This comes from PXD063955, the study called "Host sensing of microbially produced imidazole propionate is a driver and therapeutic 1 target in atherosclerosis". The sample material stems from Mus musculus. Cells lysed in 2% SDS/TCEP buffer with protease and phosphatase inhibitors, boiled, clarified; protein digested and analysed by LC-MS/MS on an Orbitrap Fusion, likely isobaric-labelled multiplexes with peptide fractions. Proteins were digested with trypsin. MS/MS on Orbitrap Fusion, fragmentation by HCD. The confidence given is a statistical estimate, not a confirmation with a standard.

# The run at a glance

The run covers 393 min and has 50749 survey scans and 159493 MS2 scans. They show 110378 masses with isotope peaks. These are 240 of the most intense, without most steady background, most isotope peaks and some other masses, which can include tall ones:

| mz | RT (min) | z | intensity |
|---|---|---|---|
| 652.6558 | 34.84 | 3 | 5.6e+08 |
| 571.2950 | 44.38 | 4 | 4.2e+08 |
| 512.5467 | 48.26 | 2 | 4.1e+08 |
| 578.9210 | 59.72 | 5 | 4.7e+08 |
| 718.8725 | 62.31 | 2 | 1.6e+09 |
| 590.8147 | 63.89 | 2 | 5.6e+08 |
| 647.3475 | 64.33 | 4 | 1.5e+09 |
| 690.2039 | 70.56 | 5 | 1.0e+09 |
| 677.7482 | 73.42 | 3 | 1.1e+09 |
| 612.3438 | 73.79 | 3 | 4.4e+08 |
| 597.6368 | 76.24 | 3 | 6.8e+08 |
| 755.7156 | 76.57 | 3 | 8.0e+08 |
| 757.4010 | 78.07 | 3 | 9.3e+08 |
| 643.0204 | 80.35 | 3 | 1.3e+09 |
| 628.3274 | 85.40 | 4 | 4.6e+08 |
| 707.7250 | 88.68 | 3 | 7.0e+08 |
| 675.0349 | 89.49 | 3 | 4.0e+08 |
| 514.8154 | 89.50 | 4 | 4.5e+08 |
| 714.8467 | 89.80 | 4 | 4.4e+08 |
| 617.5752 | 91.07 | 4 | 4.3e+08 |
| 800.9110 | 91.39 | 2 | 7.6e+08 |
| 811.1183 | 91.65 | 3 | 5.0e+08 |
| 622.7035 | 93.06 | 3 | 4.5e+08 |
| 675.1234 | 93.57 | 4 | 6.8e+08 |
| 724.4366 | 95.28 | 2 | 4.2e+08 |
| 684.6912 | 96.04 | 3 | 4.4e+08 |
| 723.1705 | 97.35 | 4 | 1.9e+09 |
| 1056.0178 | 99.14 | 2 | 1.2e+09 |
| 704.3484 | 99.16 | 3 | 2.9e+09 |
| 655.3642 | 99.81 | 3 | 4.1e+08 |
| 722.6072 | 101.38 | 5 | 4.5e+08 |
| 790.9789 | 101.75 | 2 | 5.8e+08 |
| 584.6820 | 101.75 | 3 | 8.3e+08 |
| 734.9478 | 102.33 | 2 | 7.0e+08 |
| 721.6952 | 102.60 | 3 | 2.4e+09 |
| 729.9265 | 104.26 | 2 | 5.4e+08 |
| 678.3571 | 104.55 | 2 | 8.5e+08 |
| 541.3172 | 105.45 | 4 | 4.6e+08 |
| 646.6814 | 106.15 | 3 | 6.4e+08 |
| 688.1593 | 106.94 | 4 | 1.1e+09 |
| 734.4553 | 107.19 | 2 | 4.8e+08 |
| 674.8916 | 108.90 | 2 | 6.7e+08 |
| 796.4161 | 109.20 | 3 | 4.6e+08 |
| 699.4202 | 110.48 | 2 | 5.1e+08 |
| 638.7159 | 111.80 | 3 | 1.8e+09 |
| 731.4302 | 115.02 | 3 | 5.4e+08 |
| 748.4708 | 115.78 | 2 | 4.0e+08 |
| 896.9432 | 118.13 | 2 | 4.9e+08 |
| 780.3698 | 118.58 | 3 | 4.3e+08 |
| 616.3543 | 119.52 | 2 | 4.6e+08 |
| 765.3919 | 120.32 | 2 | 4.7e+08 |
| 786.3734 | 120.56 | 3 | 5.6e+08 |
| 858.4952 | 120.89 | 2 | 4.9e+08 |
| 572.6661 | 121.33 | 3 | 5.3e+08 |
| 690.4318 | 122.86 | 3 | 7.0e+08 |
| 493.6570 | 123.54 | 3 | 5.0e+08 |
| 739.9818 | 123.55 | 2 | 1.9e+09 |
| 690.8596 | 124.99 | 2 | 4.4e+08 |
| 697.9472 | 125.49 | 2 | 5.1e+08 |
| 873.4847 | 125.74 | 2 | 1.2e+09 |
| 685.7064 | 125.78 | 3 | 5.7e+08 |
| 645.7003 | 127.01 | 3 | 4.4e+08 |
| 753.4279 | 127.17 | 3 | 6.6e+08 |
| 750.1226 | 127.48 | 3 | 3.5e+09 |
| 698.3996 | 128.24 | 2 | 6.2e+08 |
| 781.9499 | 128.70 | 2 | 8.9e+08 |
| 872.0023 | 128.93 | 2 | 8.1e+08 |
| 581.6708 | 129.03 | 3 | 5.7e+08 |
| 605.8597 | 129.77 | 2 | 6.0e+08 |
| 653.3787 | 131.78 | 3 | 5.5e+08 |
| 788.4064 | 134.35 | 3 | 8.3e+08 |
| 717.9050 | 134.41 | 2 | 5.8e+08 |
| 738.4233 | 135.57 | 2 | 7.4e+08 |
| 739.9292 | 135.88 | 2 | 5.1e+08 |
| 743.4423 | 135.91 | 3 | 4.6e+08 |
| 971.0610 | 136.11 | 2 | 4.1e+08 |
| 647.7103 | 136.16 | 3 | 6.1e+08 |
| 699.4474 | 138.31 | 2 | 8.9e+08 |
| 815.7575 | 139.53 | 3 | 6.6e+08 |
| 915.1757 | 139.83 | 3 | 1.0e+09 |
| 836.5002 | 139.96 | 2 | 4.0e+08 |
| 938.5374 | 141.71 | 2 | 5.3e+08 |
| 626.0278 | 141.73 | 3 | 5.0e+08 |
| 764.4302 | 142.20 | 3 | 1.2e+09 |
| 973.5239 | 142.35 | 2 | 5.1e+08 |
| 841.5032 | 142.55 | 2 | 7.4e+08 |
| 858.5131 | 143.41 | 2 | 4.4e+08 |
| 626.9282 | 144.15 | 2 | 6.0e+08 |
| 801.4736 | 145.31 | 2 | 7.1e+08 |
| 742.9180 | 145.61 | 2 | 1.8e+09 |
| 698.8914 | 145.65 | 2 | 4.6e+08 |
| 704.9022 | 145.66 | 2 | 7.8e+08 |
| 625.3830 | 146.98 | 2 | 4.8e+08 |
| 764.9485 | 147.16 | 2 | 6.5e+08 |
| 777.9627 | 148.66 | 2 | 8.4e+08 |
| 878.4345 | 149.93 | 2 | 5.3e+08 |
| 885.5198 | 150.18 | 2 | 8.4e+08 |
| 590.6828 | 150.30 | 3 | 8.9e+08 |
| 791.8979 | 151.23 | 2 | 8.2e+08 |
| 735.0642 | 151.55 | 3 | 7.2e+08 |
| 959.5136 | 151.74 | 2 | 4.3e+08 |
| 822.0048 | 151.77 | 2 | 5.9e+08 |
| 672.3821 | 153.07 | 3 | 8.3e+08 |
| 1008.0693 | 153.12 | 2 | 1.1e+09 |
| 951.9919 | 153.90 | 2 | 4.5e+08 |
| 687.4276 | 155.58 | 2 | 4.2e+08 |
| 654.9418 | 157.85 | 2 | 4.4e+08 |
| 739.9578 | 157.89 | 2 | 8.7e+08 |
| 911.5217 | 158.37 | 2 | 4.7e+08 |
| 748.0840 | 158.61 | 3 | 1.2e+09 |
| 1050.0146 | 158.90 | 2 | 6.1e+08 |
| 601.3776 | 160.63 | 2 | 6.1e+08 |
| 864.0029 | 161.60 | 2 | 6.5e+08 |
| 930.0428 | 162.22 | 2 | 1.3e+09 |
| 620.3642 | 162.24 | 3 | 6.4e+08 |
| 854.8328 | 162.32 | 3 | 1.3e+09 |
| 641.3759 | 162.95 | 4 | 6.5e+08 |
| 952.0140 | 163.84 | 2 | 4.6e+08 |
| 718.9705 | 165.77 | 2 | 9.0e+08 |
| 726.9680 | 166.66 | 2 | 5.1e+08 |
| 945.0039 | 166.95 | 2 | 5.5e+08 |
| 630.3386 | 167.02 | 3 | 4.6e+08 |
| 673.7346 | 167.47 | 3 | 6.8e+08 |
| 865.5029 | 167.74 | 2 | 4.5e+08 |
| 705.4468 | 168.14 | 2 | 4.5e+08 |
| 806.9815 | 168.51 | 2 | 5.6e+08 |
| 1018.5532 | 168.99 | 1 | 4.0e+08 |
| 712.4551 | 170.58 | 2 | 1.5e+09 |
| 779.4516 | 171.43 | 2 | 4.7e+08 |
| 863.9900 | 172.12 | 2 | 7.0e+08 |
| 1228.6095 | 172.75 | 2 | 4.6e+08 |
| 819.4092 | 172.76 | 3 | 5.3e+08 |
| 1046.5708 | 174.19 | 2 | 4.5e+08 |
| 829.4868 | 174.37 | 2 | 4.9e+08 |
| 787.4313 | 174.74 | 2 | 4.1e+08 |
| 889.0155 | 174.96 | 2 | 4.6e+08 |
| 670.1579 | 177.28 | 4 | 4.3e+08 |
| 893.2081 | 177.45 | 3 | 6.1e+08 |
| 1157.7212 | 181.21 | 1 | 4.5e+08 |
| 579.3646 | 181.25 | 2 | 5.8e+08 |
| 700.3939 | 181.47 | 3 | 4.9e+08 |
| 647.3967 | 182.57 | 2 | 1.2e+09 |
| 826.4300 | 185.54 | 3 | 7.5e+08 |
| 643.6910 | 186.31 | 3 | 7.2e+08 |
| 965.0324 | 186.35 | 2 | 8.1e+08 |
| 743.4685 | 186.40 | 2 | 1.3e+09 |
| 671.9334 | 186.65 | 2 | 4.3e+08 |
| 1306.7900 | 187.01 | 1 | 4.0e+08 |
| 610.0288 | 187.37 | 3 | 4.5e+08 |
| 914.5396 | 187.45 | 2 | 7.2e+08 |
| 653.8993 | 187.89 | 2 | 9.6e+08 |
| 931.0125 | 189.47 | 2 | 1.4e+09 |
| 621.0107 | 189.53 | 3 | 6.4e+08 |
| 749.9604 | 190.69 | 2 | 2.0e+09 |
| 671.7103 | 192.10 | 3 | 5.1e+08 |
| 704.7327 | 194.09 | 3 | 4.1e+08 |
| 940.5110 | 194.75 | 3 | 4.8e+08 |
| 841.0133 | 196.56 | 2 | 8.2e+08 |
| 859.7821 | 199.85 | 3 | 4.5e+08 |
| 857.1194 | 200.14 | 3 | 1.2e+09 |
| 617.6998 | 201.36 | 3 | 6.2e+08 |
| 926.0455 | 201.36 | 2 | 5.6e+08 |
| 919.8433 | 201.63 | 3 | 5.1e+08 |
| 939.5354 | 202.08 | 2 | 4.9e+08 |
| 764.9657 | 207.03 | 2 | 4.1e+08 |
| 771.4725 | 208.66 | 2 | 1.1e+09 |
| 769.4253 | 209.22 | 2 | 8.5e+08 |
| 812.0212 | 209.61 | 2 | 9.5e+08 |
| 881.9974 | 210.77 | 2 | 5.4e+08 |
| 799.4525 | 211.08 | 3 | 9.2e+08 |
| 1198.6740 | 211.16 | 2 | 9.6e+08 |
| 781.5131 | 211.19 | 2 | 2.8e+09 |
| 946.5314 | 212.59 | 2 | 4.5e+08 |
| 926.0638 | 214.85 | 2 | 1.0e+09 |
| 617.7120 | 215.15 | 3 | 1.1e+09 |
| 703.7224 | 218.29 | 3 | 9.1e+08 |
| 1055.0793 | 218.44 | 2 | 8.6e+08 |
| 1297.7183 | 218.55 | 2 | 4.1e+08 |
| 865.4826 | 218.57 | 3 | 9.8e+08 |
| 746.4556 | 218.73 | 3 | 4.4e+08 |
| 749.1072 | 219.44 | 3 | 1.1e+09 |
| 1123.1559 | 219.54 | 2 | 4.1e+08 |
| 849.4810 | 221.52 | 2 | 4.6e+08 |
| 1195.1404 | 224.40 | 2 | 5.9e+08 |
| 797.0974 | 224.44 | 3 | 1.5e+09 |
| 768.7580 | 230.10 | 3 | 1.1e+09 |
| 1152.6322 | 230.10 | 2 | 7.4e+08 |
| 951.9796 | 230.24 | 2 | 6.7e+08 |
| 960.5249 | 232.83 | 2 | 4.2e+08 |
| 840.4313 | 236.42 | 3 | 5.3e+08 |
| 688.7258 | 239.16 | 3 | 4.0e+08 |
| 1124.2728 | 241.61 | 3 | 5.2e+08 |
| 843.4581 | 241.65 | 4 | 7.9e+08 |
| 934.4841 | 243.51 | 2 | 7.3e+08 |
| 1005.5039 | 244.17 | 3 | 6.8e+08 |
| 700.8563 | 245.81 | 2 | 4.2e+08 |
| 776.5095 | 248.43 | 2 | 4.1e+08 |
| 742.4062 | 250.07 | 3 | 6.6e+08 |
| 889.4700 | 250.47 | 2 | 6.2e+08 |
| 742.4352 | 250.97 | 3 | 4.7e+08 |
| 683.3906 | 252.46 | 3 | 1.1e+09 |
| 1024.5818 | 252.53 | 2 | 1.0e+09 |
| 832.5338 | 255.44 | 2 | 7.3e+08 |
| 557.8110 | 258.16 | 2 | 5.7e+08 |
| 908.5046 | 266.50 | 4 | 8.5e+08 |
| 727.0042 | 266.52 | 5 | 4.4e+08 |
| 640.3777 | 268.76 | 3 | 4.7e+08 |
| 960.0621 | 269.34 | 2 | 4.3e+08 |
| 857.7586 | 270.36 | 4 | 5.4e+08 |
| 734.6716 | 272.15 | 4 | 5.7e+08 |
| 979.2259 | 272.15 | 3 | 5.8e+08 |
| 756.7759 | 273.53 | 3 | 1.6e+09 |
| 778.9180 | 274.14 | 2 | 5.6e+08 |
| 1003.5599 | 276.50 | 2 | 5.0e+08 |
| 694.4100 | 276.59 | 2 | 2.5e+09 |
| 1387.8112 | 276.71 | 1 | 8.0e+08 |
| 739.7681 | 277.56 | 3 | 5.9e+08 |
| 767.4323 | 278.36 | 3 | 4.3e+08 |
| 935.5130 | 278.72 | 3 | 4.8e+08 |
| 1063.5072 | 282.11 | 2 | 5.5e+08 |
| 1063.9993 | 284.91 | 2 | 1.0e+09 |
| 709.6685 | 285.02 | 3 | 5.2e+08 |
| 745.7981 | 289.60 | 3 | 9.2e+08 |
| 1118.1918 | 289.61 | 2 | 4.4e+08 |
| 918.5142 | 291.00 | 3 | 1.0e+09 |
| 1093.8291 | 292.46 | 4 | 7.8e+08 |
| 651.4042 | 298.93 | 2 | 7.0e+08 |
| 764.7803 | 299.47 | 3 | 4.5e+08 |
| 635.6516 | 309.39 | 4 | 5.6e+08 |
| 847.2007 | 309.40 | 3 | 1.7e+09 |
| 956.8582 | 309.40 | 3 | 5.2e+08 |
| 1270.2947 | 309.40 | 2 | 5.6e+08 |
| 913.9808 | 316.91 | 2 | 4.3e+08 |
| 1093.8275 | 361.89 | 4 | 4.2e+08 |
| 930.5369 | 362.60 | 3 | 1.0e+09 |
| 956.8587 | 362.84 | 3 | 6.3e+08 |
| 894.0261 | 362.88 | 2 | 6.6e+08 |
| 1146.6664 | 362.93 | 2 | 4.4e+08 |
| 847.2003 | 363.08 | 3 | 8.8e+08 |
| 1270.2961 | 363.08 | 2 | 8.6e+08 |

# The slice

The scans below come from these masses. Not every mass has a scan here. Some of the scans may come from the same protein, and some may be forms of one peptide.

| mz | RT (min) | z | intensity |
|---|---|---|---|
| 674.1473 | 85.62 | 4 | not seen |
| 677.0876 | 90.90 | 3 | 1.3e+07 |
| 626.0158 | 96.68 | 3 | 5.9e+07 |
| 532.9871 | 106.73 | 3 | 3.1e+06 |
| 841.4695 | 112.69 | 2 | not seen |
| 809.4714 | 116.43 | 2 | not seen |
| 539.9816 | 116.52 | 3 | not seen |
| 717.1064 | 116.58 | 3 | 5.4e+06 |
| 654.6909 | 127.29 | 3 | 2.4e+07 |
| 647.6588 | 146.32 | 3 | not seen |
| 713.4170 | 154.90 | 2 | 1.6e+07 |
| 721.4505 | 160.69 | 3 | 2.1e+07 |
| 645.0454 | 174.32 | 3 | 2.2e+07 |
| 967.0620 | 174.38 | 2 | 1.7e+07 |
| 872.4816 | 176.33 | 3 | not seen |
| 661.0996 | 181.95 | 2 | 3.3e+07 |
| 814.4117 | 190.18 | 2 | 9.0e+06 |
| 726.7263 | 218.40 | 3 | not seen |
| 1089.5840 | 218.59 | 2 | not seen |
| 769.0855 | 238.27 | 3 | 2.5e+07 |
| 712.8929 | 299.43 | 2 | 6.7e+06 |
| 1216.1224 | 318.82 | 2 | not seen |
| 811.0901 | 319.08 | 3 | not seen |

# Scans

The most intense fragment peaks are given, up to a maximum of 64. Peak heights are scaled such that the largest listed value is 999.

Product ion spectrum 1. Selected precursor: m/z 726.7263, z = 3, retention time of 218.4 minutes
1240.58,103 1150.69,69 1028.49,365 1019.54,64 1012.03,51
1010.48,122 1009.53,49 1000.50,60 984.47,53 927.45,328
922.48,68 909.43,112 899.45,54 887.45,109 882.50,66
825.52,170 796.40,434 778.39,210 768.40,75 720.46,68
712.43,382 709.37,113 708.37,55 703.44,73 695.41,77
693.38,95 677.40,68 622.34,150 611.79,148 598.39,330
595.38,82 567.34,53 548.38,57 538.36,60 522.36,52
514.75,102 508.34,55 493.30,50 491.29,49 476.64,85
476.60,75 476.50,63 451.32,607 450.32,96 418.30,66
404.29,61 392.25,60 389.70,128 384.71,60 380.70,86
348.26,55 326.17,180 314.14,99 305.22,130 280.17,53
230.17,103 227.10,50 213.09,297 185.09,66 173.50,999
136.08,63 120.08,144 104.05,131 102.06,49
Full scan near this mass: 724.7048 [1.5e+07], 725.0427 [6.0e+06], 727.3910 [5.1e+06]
Matched peaks:
y1 +K(+304.21): 451.32
y2 +F: 598.39
y3 +N: 712.43
y4 +L: 825.52
y7 +PDL: 1150.69
b1 +(+304.21)-S: 392.25
b2 +T: 493.30
b3 +E: 622.34
b4 +S: 709.37
b5 +S: 796.40
b6 +M: 927.45
b7 +T: 1028.49
b9 +PD: 1240.58
y3-17: 695.41
b5-18: 778.39
b6-18: 909.43
b7-18: 1010.48
a5: 768.40
a6: 899.45
a7: 1000.50
internal PD-28: 185.09
internal PD: 213.09
internal TPD: 314.14
internal PDL: 326.17
E immonium: 102.06
M immonium: 104.05
F immonium: 120.08
intact tag: 305.22
Match: (+304.21)-STESSMTPDLLNFK(+304.21) (0.99)
Protein: Myosin phosphatase Rho-interacting protein (Mprip, P97434)

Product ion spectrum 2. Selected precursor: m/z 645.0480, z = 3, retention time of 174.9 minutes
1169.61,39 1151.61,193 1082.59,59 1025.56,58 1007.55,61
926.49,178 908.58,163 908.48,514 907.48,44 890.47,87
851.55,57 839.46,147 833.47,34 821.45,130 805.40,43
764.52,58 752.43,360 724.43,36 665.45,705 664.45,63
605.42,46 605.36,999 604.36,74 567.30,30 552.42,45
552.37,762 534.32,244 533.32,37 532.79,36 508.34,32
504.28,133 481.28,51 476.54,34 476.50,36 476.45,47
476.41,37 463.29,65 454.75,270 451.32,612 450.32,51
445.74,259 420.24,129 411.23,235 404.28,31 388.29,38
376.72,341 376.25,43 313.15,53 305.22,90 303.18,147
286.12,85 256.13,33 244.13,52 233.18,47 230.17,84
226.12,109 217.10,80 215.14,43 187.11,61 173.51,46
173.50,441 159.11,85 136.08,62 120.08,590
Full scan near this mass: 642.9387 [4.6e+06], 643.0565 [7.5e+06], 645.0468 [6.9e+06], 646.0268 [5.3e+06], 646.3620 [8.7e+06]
Matched peaks:
y1 +K(+304.21): 451.32
y2 +T: 552.37
y3 +I: 665.45
y4 +V: 764.52
y5 +S: 851.55
y6 +G: 908.58
b1 +(+304.21)-A: 376.25
b2 +S: 463.29
b3 +A: 534.32
b4 +A: 605.36
b5 +F: 752.43
b6 +S: 839.46
b7 +S: 926.49
b8 +V: 1025.56
b9 +G: 1082.59
b10 +S: 1169.61
b6-18: 821.45
b7-18: 908.48
b8-18: 1007.55
b10-18: 1151.61
a5: 724.43
internal SV-28: 159.11
internal SV: 187.11
internal IT: 215.14
internal SVG-18: 226.12
internal SVG: 244.13
F immonium: 120.08
intact tag: 305.22
Match: (+304.21)-ASAAFSSVGSVITK(+304.21) (0.99)
Protein: Tumor protein D52 (Tpd52, Q62393)

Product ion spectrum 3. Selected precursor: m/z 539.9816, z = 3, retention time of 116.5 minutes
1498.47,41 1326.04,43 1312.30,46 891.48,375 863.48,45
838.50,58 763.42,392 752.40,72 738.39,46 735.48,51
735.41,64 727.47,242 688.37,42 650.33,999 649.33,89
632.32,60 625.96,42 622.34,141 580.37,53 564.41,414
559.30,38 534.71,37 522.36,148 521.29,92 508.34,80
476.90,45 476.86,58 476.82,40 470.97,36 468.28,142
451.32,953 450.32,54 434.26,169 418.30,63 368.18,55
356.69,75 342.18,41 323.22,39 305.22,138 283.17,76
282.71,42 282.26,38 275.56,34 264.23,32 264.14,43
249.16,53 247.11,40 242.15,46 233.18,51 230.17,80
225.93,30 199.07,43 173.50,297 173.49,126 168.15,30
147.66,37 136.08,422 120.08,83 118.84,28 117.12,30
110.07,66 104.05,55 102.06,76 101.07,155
Matched peaks:
y1 +K(+304.21): 451.32
y2 +L: 564.41
y2(2+): 282.71
y3 +Y: 727.47
b1 +(+304.21)-E: 434.26
b2 +S: 521.29
b3 +E: 650.33
b4 +I: 763.42
b5 +Q: 891.48
y4-17: 838.50
b3-18: 632.32
a3: 622.34
a5: 863.48
internal IQ: 242.15
Q immonium: 101.07
E immonium: 102.06
Y immonium: 136.08
intact tag: 305.22
Match: (+304.21)-ESEIQYLK(+304.21) (0.99)
Protein: Myosin phosphatase Rho-interacting protein (Mprip, P97434)

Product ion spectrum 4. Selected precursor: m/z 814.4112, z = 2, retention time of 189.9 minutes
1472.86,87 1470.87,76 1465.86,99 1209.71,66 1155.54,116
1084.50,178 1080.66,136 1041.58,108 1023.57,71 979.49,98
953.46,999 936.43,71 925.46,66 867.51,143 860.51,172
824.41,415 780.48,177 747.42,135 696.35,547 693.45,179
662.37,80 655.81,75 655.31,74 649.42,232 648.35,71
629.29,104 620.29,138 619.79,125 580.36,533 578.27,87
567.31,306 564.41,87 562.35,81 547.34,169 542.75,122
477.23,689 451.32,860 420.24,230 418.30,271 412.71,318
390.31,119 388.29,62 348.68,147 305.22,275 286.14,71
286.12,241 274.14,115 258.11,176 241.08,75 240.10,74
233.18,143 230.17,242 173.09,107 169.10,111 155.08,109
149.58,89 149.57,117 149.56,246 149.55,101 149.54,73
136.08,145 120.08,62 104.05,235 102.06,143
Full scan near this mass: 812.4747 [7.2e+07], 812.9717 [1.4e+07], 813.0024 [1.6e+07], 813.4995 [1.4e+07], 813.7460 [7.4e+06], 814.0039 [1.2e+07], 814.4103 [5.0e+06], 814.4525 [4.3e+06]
Matched peaks:
y3 +PAS: 274.14
b3 +(+304.21)-VDE: 648.35
b4 +V: 747.42
b5 +L: 860.51
b6 +Y: 1023.57
E immonium: 102.06
Y immonium: 136.08
intact tag: 305.22
Match: (+304.21)-VDEVLYEDSPAS (0.90)
Protein: 5-formyltetrahydrofolate cyclo-ligase (Mthfs, Q9D110)

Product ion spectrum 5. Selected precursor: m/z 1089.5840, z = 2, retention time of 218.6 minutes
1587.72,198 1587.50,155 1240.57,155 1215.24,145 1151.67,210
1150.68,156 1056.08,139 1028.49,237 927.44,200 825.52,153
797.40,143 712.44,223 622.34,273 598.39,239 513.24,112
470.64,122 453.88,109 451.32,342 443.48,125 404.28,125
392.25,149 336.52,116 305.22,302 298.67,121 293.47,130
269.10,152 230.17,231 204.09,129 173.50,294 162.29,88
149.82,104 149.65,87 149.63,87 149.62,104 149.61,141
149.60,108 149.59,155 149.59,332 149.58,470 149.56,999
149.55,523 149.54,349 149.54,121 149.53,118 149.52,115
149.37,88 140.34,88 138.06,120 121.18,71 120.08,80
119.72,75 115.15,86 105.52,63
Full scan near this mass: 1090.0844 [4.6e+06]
The same neutral mass as scan 1, at another charge and at about the same time. The peaks in common include scan 1's b6, b7, b9, y1, y2, y3, y4 and y7.
Matched peaks:
y1 +K(+304.21): 451.32
y2 +F: 598.39
y3 +N: 712.44
y4 +L: 825.52
y7 +PDL: 1150.68
b1 +(+304.21)-S: 392.25
b3 +TE: 622.34
b6 +SSM: 927.44
b7 +T: 1028.49
b9 +PD: 1240.57
F immonium: 120.08
intact tag: 305.22
y7 isotope: 1151.67
Match: (+304.21)-STESSMTPDLLNFK(+304.21) (0.99)
Protein: Myosin phosphatase Rho-interacting protein (Mprip, P97434)

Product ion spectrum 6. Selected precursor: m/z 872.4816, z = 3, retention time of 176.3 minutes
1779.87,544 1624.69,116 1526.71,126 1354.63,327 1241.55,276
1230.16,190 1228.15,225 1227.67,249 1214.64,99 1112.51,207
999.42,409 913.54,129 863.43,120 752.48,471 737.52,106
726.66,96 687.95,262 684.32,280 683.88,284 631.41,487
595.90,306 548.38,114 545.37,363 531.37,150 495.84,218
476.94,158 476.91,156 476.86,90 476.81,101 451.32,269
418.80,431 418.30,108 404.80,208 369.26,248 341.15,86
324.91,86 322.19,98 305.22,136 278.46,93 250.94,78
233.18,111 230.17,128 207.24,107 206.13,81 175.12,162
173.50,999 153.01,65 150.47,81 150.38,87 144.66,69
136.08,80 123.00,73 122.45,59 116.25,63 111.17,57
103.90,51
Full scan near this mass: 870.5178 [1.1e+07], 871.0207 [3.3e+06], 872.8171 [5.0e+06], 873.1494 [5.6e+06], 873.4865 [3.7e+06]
Matched peaks:
y1 +R: 175.12
y2 +F: 322.19
y5 +TC(+57.02)T: 684.32
y8 +GEE: 999.42
y9 +L: 1112.51
y10 +E: 1241.55
y11 +I: 1354.63
y13 +TA: 1526.71
y16 +PGV: 1779.87
b1 +(+304.21)-K(+304.21): 737.52
b1(2+): 369.26
b2(2+) +V: 418.80
b4(2+) +PG: 495.84
b5(2+) +V: 545.37
b6(2+) +T: 595.90
b7(2+) +A: 631.41
b8(2+) +I: 687.95
b9(2+) +E: 752.48
intact tag: 305.22
Match: (+304.21)-K(+304.21)VPGVTAIELGEETC(+57.02)TFR (0.99)
Protein: RNA-binding protein FXR2 (Fxr2, Q9WVR4)

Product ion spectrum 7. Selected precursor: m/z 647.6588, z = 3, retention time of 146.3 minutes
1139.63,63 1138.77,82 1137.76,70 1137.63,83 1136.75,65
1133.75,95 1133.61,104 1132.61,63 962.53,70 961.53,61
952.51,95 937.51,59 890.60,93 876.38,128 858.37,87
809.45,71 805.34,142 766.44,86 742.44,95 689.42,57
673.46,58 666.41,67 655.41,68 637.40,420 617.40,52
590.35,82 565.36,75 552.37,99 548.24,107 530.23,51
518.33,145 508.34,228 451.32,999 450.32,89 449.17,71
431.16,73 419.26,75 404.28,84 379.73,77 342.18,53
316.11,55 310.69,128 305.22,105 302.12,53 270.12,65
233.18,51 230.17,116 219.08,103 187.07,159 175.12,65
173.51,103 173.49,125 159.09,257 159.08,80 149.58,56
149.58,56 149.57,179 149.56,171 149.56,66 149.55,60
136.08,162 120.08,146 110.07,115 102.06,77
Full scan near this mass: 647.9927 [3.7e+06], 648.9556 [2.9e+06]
Matched peaks: none
Match: unassigned

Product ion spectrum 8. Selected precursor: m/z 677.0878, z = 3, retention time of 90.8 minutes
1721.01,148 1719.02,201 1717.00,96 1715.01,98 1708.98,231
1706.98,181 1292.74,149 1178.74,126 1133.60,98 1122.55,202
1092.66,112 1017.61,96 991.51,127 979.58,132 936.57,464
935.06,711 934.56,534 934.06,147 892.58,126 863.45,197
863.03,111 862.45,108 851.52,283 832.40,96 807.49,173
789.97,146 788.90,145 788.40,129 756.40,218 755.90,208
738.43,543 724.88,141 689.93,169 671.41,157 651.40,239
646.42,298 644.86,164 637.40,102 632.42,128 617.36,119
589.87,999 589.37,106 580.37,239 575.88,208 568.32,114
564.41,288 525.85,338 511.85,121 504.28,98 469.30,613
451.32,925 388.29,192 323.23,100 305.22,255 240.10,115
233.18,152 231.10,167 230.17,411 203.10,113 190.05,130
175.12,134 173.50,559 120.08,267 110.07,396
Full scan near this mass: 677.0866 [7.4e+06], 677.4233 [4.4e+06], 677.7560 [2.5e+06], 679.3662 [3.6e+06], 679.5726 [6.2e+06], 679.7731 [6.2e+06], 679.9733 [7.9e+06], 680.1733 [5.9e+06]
Matched peaks:
y1 +K(+304.21): 451.32
y2 +E: 580.37
y3 +A: 651.40
y4 +S: 738.43
y5 +L: 851.52
y6 +Q: 979.58
y7 +L: 1092.66
y9 +AE: 1292.74
b3(2+) +(+304.21)-K(+304.21)AE: 469.30
b4(2+) +L: 525.85
b5 +Q: 1178.74
b5(2+): 589.87
b6(2+) +L: 646.42
b7(2+) +S: 689.93
b9(2+) +AE: 789.97
precursor-17(3+): 671.41
intact tag: 305.22
Match: (+304.21)-K(+304.21)AELQLSAEK(+304.21) (0.99)
Protein: HAUS augmin-like complex subunit 1 (Haus1, Q8BHX1)

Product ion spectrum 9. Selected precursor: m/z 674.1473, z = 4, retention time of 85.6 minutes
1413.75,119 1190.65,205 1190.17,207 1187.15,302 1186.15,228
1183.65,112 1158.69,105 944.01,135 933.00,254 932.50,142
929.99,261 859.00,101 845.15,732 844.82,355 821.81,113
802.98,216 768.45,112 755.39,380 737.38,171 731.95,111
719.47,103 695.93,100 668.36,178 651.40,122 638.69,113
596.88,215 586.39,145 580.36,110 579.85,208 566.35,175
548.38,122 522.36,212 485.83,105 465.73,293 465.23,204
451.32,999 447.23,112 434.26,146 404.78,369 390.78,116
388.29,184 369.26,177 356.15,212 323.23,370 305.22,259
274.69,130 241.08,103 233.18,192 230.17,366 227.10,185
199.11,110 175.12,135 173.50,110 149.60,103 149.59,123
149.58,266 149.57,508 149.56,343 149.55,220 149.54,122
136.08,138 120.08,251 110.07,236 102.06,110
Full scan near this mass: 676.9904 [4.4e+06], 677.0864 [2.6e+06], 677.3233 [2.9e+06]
Matched peaks:
y1 +K(+304.21): 451.32
y2 +D: 566.35
y4 +C(+57.02)K(+304.21): 1158.69
y4(2+): 579.85
b1(2+) +(+304.21)-K(+304.21): 369.26
b2(2+) +A: 404.78
b6(2+): 596.88
b9(2+) +IDD: 768.45
intact tag: 305.22
Match: (+304.21)-K(+304.21)APSSLIDDC(+57.02)K(+304.21)DK(+304.21) (0.99)
Protein: TBC1 domain family member 4 (Tbc1d4, Q8BYJ6)

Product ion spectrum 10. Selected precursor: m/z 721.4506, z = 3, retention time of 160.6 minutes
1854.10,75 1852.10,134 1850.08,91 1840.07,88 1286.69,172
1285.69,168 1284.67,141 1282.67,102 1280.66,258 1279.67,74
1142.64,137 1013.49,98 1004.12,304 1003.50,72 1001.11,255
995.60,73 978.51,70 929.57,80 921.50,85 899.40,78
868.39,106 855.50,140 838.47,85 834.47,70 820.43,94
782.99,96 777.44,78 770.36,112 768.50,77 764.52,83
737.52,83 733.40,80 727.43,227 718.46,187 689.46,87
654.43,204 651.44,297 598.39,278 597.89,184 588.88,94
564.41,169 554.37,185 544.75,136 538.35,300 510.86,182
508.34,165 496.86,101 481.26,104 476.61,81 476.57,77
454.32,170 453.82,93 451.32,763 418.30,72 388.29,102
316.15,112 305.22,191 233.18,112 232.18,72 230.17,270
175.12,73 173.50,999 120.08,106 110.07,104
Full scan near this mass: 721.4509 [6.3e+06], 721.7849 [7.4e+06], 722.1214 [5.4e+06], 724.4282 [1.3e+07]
Matched peaks:
y1 +K(+304.21): 451.32
y2 +F: 598.39
y3 +E: 727.43
y4 +Q: 855.50
y7 +SSL: 1142.64
b1 +(+304.21)-K(+304.21): 737.52
b3(2+) +LG: 454.32
b4(2+) +I: 510.86
b5(2+) +S: 554.37
b6(2+) +S: 597.89
b7(2+) +L: 654.43
b8(2+) +Q: 718.46
b9(2+) +E: 782.99
y4-17: 838.47
b6-18(2+): 588.88
F immonium: 120.08
intact tag: 305.22
Match: (+304.21)-K(+304.21)LGISSLQEFK(+304.21) (0.99)
Protein: Tumor protein D52 (Tpd52, Q62393)

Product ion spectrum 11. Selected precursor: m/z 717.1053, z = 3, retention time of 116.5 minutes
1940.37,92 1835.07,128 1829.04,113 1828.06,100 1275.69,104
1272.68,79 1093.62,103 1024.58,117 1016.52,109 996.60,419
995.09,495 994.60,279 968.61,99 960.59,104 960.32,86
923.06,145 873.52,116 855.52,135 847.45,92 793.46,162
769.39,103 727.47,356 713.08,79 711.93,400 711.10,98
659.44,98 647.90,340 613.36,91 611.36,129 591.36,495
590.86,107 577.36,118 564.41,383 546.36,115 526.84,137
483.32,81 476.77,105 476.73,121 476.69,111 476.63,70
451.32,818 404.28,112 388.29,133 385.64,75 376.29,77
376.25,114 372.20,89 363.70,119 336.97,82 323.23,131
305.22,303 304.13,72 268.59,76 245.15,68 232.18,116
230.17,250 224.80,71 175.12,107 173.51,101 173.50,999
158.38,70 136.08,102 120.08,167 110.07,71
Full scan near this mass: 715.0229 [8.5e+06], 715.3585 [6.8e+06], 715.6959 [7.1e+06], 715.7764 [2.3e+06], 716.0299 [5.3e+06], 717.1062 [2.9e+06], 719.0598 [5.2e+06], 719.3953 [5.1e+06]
Against scan 3, this peptide measures about 531.37 Da heavier. Shared peaks include that scan's y1, y2 and y3.
Matched peaks:
y1 +K(+304.21): 451.32
y2 +L: 564.41
y3 +Y: 727.47
y4 +Q: 855.52
y5 +I: 968.61
y9(2+): 873.52
b1 +(+304.21)-V: 404.28
b3(2+) +K(+304.21)E: 483.32
b4(2+) +S: 526.84
b5(2+) +E: 591.36
b6(2+) +I: 647.90
b7(2+) +Q: 711.93
b8(2+) +Y: 793.46
a1: 376.29
precursor-18(3+): 711.10
Y immonium: 136.08
intact tag: 305.22
Match: (+304.21)-VK(+304.21)ESEIQYLK(+304.21) (0.99)
Protein: Myosin phosphatase Rho-interacting protein (Mprip, P97434)

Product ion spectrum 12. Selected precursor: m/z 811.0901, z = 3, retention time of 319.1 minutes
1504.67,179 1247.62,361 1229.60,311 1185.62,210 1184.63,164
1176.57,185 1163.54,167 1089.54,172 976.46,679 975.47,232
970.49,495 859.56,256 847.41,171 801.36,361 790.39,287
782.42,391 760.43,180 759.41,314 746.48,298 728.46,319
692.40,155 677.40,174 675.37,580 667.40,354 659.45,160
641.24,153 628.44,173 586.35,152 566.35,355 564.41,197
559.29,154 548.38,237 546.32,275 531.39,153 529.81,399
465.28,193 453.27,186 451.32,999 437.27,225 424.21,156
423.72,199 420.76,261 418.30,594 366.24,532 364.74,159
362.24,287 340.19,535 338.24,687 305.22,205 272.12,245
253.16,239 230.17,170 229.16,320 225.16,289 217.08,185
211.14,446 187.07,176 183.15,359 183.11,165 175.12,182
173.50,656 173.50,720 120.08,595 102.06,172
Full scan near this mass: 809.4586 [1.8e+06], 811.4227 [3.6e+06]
Matched peaks:
b1 +(+304.21)-G: 362.24
b3 +PS: 546.32
b4 +E: 675.37
b5 +N(+0.98): 790.39
b6 +G: 847.41
b7 +E: 976.46
b8 +L: 1089.54
b9 +S: 1176.57
b10 +A: 1247.62
b10-18: 1229.60
E immonium: 102.06
intact tag: 305.22
Match: (+304.21)-GPSEN(+0.98)GELSAPLELGSLVNGVS (0.85)
Protein: RNA-binding protein FXR2 (Fxr2, Q9WVR4)

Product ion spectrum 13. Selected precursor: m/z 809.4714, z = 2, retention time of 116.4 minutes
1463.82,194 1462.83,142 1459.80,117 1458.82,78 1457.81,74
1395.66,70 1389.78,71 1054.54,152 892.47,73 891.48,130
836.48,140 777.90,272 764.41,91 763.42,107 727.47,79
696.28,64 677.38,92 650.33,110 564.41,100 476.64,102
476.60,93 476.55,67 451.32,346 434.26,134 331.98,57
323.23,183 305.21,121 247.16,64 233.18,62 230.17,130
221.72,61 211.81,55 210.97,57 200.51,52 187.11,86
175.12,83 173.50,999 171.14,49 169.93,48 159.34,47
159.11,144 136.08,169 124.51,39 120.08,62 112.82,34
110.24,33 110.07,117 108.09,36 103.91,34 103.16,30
Same neutral mass as scan 3, at another charge and at about the same time. The peaks in common include scan 3's b1, b3, b4, b5, y1, y2 and y3.
Matched peaks:
y1 +K(+304.21): 451.32
y2 +L: 564.41
y3 +Y: 727.47
b1 +(+304.21)-E: 434.26
b3 +SE: 650.33
b4 +I: 763.42
b5 +Q: 891.48
b6 +Y: 1054.54
Y immonium: 136.08
intact tag: 305.21
Match: (+304.21)-ESEIQYLK(+304.21) (0.99)
Protein: Myosin phosphatase Rho-interacting protein (Mprip, P97434)

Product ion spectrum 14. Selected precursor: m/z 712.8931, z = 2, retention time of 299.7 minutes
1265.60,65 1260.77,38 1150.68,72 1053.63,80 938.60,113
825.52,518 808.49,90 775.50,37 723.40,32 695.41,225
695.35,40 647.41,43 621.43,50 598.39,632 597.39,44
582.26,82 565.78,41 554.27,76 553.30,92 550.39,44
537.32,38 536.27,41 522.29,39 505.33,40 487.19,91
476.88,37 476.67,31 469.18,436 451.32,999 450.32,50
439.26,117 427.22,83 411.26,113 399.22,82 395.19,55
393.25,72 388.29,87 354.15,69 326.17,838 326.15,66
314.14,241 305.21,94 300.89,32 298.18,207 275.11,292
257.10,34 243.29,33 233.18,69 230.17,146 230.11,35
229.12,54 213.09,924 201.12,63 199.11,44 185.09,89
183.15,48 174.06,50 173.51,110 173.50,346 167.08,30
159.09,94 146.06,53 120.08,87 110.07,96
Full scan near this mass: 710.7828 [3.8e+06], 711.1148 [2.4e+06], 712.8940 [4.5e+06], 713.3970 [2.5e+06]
Against scan 5, this peptide measures about 753.38 Da lighter. Recurring here: that scan's y1, y2, y4 and y7. Shifted by that mass: scan 5's b6 to 174.06 (b1 here), b7 to 275.11 (b2 here), b9 to 487.19 (b4 here).
Matched peaks:
y1 +K(+304.21): 451.32
y2 +F: 598.39
y4 +LN: 825.52
y5 +L: 938.60
y6 +D: 1053.63
y7 +P: 1150.68
b1 +(+42.01)-M: 174.06
b2 +T: 275.11
b4 +PD: 487.19
y3-17: 695.41
y4-17: 808.49
b2-18: 257.10
b3-18: 354.15
b4-18: 469.18
b5-18: 582.26
b6-18: 695.35
a1: 146.06
internal PD-28: 185.09
internal TP: 199.11
internal DL-28: 201.12
internal PD: 213.09
internal DL: 229.12
internal TPD: 314.14
internal PDL: 326.17
internal TPDL: 427.22
internal PDLL: 439.26
internal PDLLN: 553.30
F immonium: 120.08
intact tag: 305.21
Match: (+42.01)-MTPDLLNFK(+304.21) (0.99)
Protein: Myosin phosphatase Rho-interacting protein (Mprip, P97434) (or a close relative)

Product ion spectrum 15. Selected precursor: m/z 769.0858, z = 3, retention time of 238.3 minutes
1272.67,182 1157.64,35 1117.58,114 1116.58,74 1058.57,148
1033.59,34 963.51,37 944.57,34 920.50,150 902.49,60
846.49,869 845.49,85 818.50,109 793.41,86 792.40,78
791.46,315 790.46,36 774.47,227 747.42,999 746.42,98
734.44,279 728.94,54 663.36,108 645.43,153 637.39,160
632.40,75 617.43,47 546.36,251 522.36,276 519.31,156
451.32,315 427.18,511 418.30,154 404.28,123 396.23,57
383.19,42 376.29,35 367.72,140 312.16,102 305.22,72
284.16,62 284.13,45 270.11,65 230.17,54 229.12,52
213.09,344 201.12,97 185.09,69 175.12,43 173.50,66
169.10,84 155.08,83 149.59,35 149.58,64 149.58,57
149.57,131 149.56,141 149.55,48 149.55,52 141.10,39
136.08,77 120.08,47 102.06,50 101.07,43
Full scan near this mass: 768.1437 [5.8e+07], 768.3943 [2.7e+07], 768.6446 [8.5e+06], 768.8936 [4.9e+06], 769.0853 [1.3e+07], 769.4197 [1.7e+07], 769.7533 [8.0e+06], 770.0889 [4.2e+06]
Matched peaks:
y1 +K(+304.21): 451.32
y3 +EG: 637.39
y4 +P: 734.44
y4(2+): 367.72
y5 +G: 791.46
y5(2+): 396.23
y6 +E: 920.50
y7 +I: 1033.59
b1 +(+304.21)-V: 404.28
b2 +D: 519.31
b3 +I: 632.40
b4 +D: 747.42
b5 +V: 846.49
b7 +PD: 1058.57
b8 +V: 1157.64
b9 +D: 1272.67
y6-18: 902.49
a1: 376.29
a5: 818.50
internal GP: 155.08
internal PD-28: 185.09
internal DI-28: 201.12
internal PD: 213.09
internal DI: 229.12
internal EGP: 284.13
internal DVP: 312.16
internal DVPD: 427.18
E immonium: 102.06
intact tag: 305.22
Match: (+304.21)-VDIDVPDVDIEGPEGK(+304.21) (0.45); else (+304.21)-VDIDVPDVNIEGPDAK(+304.21) via the M+1 peak (0.30)

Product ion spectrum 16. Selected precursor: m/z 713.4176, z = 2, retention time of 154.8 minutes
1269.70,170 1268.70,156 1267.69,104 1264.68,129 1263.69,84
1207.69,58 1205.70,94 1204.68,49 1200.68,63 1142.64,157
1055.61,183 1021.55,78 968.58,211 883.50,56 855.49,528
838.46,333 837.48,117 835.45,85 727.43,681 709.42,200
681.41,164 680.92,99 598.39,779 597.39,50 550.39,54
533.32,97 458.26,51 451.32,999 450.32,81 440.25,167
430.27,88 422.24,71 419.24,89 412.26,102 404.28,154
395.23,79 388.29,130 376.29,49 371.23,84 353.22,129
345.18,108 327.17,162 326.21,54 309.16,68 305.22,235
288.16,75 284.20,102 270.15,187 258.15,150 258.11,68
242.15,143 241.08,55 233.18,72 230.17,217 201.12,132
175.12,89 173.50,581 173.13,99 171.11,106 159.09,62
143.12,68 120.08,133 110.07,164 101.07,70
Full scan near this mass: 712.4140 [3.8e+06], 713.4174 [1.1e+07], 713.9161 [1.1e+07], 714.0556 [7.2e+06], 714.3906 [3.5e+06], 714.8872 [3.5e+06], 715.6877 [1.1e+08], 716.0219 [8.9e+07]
Against scan 10, this peptide measures about 736.51 Da lighter. Shared peaks include scan 10's y1, y2, y3, y4 and y7.
Matched peaks:
y1 +K(+304.21): 451.32
y2 +F: 598.39
y3 +E: 727.43
y4 +Q: 855.49
y5 +L: 968.58
y6 +S: 1055.61
y7 +S: 1142.64
b2 +LG: 171.11
b3 +I: 284.20
b4 +S: 371.23
b5 +S: 458.26
y3-18: 709.42
y4-18: 837.48
y4-17: 838.46
b4-18: 353.22
b5-18: 440.25
a2: 143.12
a5: 430.27
internal IS-28: 173.13
internal IS: 201.12
internal LQ: 242.15
internal QE: 258.11
internal GIS: 258.15
internal ISS-18: 270.15
internal ISS: 288.16
internal GISS: 345.18
Q immonium: 101.07
F immonium: 120.08
intact tag: 305.22
Match: LGISSLQEFK(+304.21) (0.99)
Protein: Tumor protein D52 (Tpd52, Q62393)

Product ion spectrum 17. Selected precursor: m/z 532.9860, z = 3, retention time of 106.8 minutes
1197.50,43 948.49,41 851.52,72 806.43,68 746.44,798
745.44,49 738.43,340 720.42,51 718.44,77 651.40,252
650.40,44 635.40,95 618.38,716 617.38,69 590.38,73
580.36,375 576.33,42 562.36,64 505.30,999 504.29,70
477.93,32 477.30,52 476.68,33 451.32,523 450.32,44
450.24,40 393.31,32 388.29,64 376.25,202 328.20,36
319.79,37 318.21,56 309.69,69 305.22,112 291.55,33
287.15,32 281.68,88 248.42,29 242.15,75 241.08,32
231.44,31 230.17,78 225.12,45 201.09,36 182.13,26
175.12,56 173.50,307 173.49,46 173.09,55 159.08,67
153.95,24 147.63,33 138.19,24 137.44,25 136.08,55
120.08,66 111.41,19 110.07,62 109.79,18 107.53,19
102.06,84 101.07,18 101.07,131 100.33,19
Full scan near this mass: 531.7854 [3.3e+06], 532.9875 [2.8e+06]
Against scan 8, this peptide measures about 432.31 Da lighter. Recurring here: that scan's y1, y2, y3, y4 and y5. Shifted by that mass: scan 8's b5 to 746.44 (b4 here).
Matched peaks:
y1 +K(+304.21): 451.32
y2 +E: 580.36
y3 +A: 651.40
y4 +S: 738.43
y5 +L: 851.52
b1 +(+304.21)-A: 376.25
b2 +E: 505.30
b3 +L: 618.38
b4 +Q: 746.44
y2-18: 562.36
y2-18(2+): 281.68
y4-18: 720.42
a2: 477.30
a3: 590.38
a4: 718.44
internal SA: 159.08
internal AE-28: 173.09
internal AE: 201.09
internal LQ: 242.15
Q immonium: 101.07
E immonium: 102.06
intact tag: 305.22
Match: (+304.21)-AELQLSAEK(+304.21) (0.99)
Protein: HAUS augmin-like complex subunit 1 (Haus1, Q8BHX1)

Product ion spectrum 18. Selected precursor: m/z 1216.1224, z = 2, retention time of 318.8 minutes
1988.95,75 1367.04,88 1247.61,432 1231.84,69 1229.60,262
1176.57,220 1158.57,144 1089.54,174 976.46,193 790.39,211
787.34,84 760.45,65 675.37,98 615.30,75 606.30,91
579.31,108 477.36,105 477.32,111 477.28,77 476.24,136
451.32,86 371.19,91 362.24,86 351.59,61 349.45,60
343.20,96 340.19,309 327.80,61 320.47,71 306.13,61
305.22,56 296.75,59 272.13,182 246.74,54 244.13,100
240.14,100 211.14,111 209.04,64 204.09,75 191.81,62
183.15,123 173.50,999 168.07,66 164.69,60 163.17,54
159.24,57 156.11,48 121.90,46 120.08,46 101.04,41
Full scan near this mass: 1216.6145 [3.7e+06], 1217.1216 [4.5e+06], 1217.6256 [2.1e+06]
Same neutral mass as scan 12, at another charge and at about the same time. Recurring here: that scan's b1, b4, b5, b7, b8, b9 and b10.
Matched peaks:
b1 +(+304.21)-G: 362.24
b4 +PSE: 675.37
b5 +N(+0.98): 790.39
b7 +GE: 976.46
b8 +L: 1089.54
b9 +S: 1176.57
b10 +A: 1247.61
y3-18: 244.13
b9-18: 1158.57
b10-18: 1229.60
internal PLE: 340.19
intact tag: 305.22
Match: (+304.21)-GPSEN(+0.98)GELSAPLELGSLVNGVS (0.85)
Protein: RNA-binding protein FXR2 (Fxr2, Q9WVR4)

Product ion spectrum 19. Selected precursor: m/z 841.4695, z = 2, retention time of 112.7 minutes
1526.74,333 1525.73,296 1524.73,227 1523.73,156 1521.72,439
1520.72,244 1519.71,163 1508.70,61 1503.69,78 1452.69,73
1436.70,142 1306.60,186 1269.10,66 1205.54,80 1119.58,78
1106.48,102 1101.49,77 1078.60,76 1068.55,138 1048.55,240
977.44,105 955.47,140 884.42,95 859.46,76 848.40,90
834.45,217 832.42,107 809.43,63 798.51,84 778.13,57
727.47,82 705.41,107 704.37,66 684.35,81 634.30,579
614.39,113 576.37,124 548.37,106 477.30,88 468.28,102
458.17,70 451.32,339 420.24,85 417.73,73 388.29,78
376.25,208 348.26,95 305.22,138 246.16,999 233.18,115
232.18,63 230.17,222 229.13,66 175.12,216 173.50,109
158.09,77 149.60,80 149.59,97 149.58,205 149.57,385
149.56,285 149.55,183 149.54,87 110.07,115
Matched peaks:
y1 +K(+304.21): 451.32
y2 +Y: 614.39
y3 +L: 727.47
y4 +A: 798.51
b1 +(+304.21)-Y: 468.28
b3 +SE: 684.35
b5 +AE: 884.42
b6 +A: 955.47
b7 +L: 1068.55
intact tag: 305.22
Match: (+304.21)-YSEAEALYK(+304.21) (0.90)
Protein: Kinesin light chain 4 (Klc4, Q9DBS5)

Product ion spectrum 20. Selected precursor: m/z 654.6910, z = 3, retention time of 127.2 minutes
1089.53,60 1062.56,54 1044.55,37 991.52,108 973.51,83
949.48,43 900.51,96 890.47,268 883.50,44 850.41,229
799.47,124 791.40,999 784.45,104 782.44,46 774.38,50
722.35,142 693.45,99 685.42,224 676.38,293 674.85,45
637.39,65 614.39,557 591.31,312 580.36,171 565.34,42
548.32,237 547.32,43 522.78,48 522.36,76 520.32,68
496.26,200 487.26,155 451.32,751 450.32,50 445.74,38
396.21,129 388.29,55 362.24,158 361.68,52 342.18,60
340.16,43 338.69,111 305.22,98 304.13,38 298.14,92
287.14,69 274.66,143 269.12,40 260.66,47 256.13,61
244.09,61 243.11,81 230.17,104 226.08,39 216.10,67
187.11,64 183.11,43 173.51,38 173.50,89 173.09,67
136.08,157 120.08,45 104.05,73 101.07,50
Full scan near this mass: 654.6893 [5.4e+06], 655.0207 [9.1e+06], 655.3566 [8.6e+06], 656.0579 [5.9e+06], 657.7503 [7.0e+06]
Matched peaks:
y1 +K(+304.21): 451.32
y2 +Y: 614.39
y3 +A: 685.42
y4 +N: 799.47
y5 +T: 900.51
b1 +(+304.21)-G: 362.24
b2 +W: 548.32
b3 +Q: 676.38
b4 +D: 791.40
b5 +V: 890.47
b6 +T: 991.52
b7 +A: 1062.56
y4-17: 782.44
b4-17: 774.38
b6-18: 973.51
b7-18: 1044.55
a2: 520.32
internal TA: 173.09
internal TN: 216.10
internal QD: 244.09
internal ATN-18: 269.12
internal ATN: 287.14
Q immonium: 101.07
Y immonium: 136.08
intact tag: 305.22
Match: (+304.21)-GWQDVTATNAYK(+304.21) (0.99)
Protein: Tumor protein D52 (Tpd52, Q62393)

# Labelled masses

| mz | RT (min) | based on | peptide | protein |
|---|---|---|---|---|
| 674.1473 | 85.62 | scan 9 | (+304.21)-K(+304.21)APSSLIDDC(+57.02)K(+304.21)DK(+304.21) | Tbc1d4 |
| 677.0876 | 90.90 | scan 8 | (+304.21)-K(+304.21)AELQLSAEK(+304.21) | Haus1 |
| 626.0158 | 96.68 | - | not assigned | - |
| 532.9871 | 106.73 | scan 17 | (+304.21)-AELQLSAEK(+304.21) | Haus1 |
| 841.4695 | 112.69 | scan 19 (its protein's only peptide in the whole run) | (+304.21)-YSEAEALYK(+304.21) | Klc4 (rests on one peptide) |
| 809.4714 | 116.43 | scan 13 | (+304.21)-ESEIQYLK(+304.21) | Mprip |
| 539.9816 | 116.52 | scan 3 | (+304.21)-ESEIQYLK(+304.21) | Mprip |
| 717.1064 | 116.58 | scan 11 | (+304.21)-VK(+304.21)ESEIQYLK(+304.21) | Mprip |
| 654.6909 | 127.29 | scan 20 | (+304.21)-GWQDVTATNAYK(+304.21) | Tpd52 |
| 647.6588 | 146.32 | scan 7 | not assigned | - |
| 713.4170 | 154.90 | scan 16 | LGISSLQEFK(+304.21) | Tpd52 |
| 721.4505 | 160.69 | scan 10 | (+304.21)-K(+304.21)LGISSLQEFK(+304.21) | Tpd52 |
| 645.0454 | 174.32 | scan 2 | (+304.21)-ASAAFSSVGSVITK(+304.21) | Tpd52 |
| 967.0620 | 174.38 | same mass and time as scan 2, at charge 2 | (+304.21)-ASAAFSSVGSVITK(+304.21) | Tpd52 |
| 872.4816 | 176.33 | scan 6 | (+304.21)-K(+304.21)VPGVTAIELGEETC(+57.02)TFR | Fxr2 |
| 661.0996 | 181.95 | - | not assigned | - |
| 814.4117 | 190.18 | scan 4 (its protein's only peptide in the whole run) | (+304.21)-VDEVLYEDSPAS | Mthfs (rests on one peptide) |
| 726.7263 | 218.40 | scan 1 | (+304.21)-STESSMTPDLLNFK(+304.21) | Mprip |
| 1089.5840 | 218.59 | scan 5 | (+304.21)-STESSMTPDLLNFK(+304.21) | Mprip |
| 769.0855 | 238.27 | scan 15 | (+304.21)-VDIDVPDVDIEGPEGK(+304.21) (only a guess) | - |
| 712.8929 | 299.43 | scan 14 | (+42.01)-MTPDLLNFK(+304.21) | Mprip (or a close relative) |
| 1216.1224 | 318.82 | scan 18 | (+304.21)-GPSEN(+0.98)GELSAPLELGSLVNGVS | Fxr2 |
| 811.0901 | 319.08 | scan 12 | (+304.21)-GPSEN(+0.98)GELSAPLELGSLVNGVS | Fxr2 |

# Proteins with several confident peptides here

- Scans 1, 3, 5, 11, 13 and 14: 4 peptides of Myosin phosphatase Rho-interacting protein (Mprip, P97434). These scans cover residues 376-389 and 907-916 of its 1024 residues. 1 of the peptides could also come from a close relative.
- Scans 2, 10, 16 and 20: 4 peptides of Tumor protein D52 (Tpd52, Q62393). These scans cover residues 109-119, 125-136 and 149-162 of its 224 residues.
- Scans 6, 12 and 18: 2 peptides of RNA-binding protein FXR2 (Fxr2, Q9WVR4). These scans cover residues 256-273 and 652-673 of its 673 residues.
- Scans 8 and 17: 2 peptides of HAUS augmin-like complex subunit 1 (Haus1, Q8BHX1). These scans cover residues 163-172 of its 278 residues.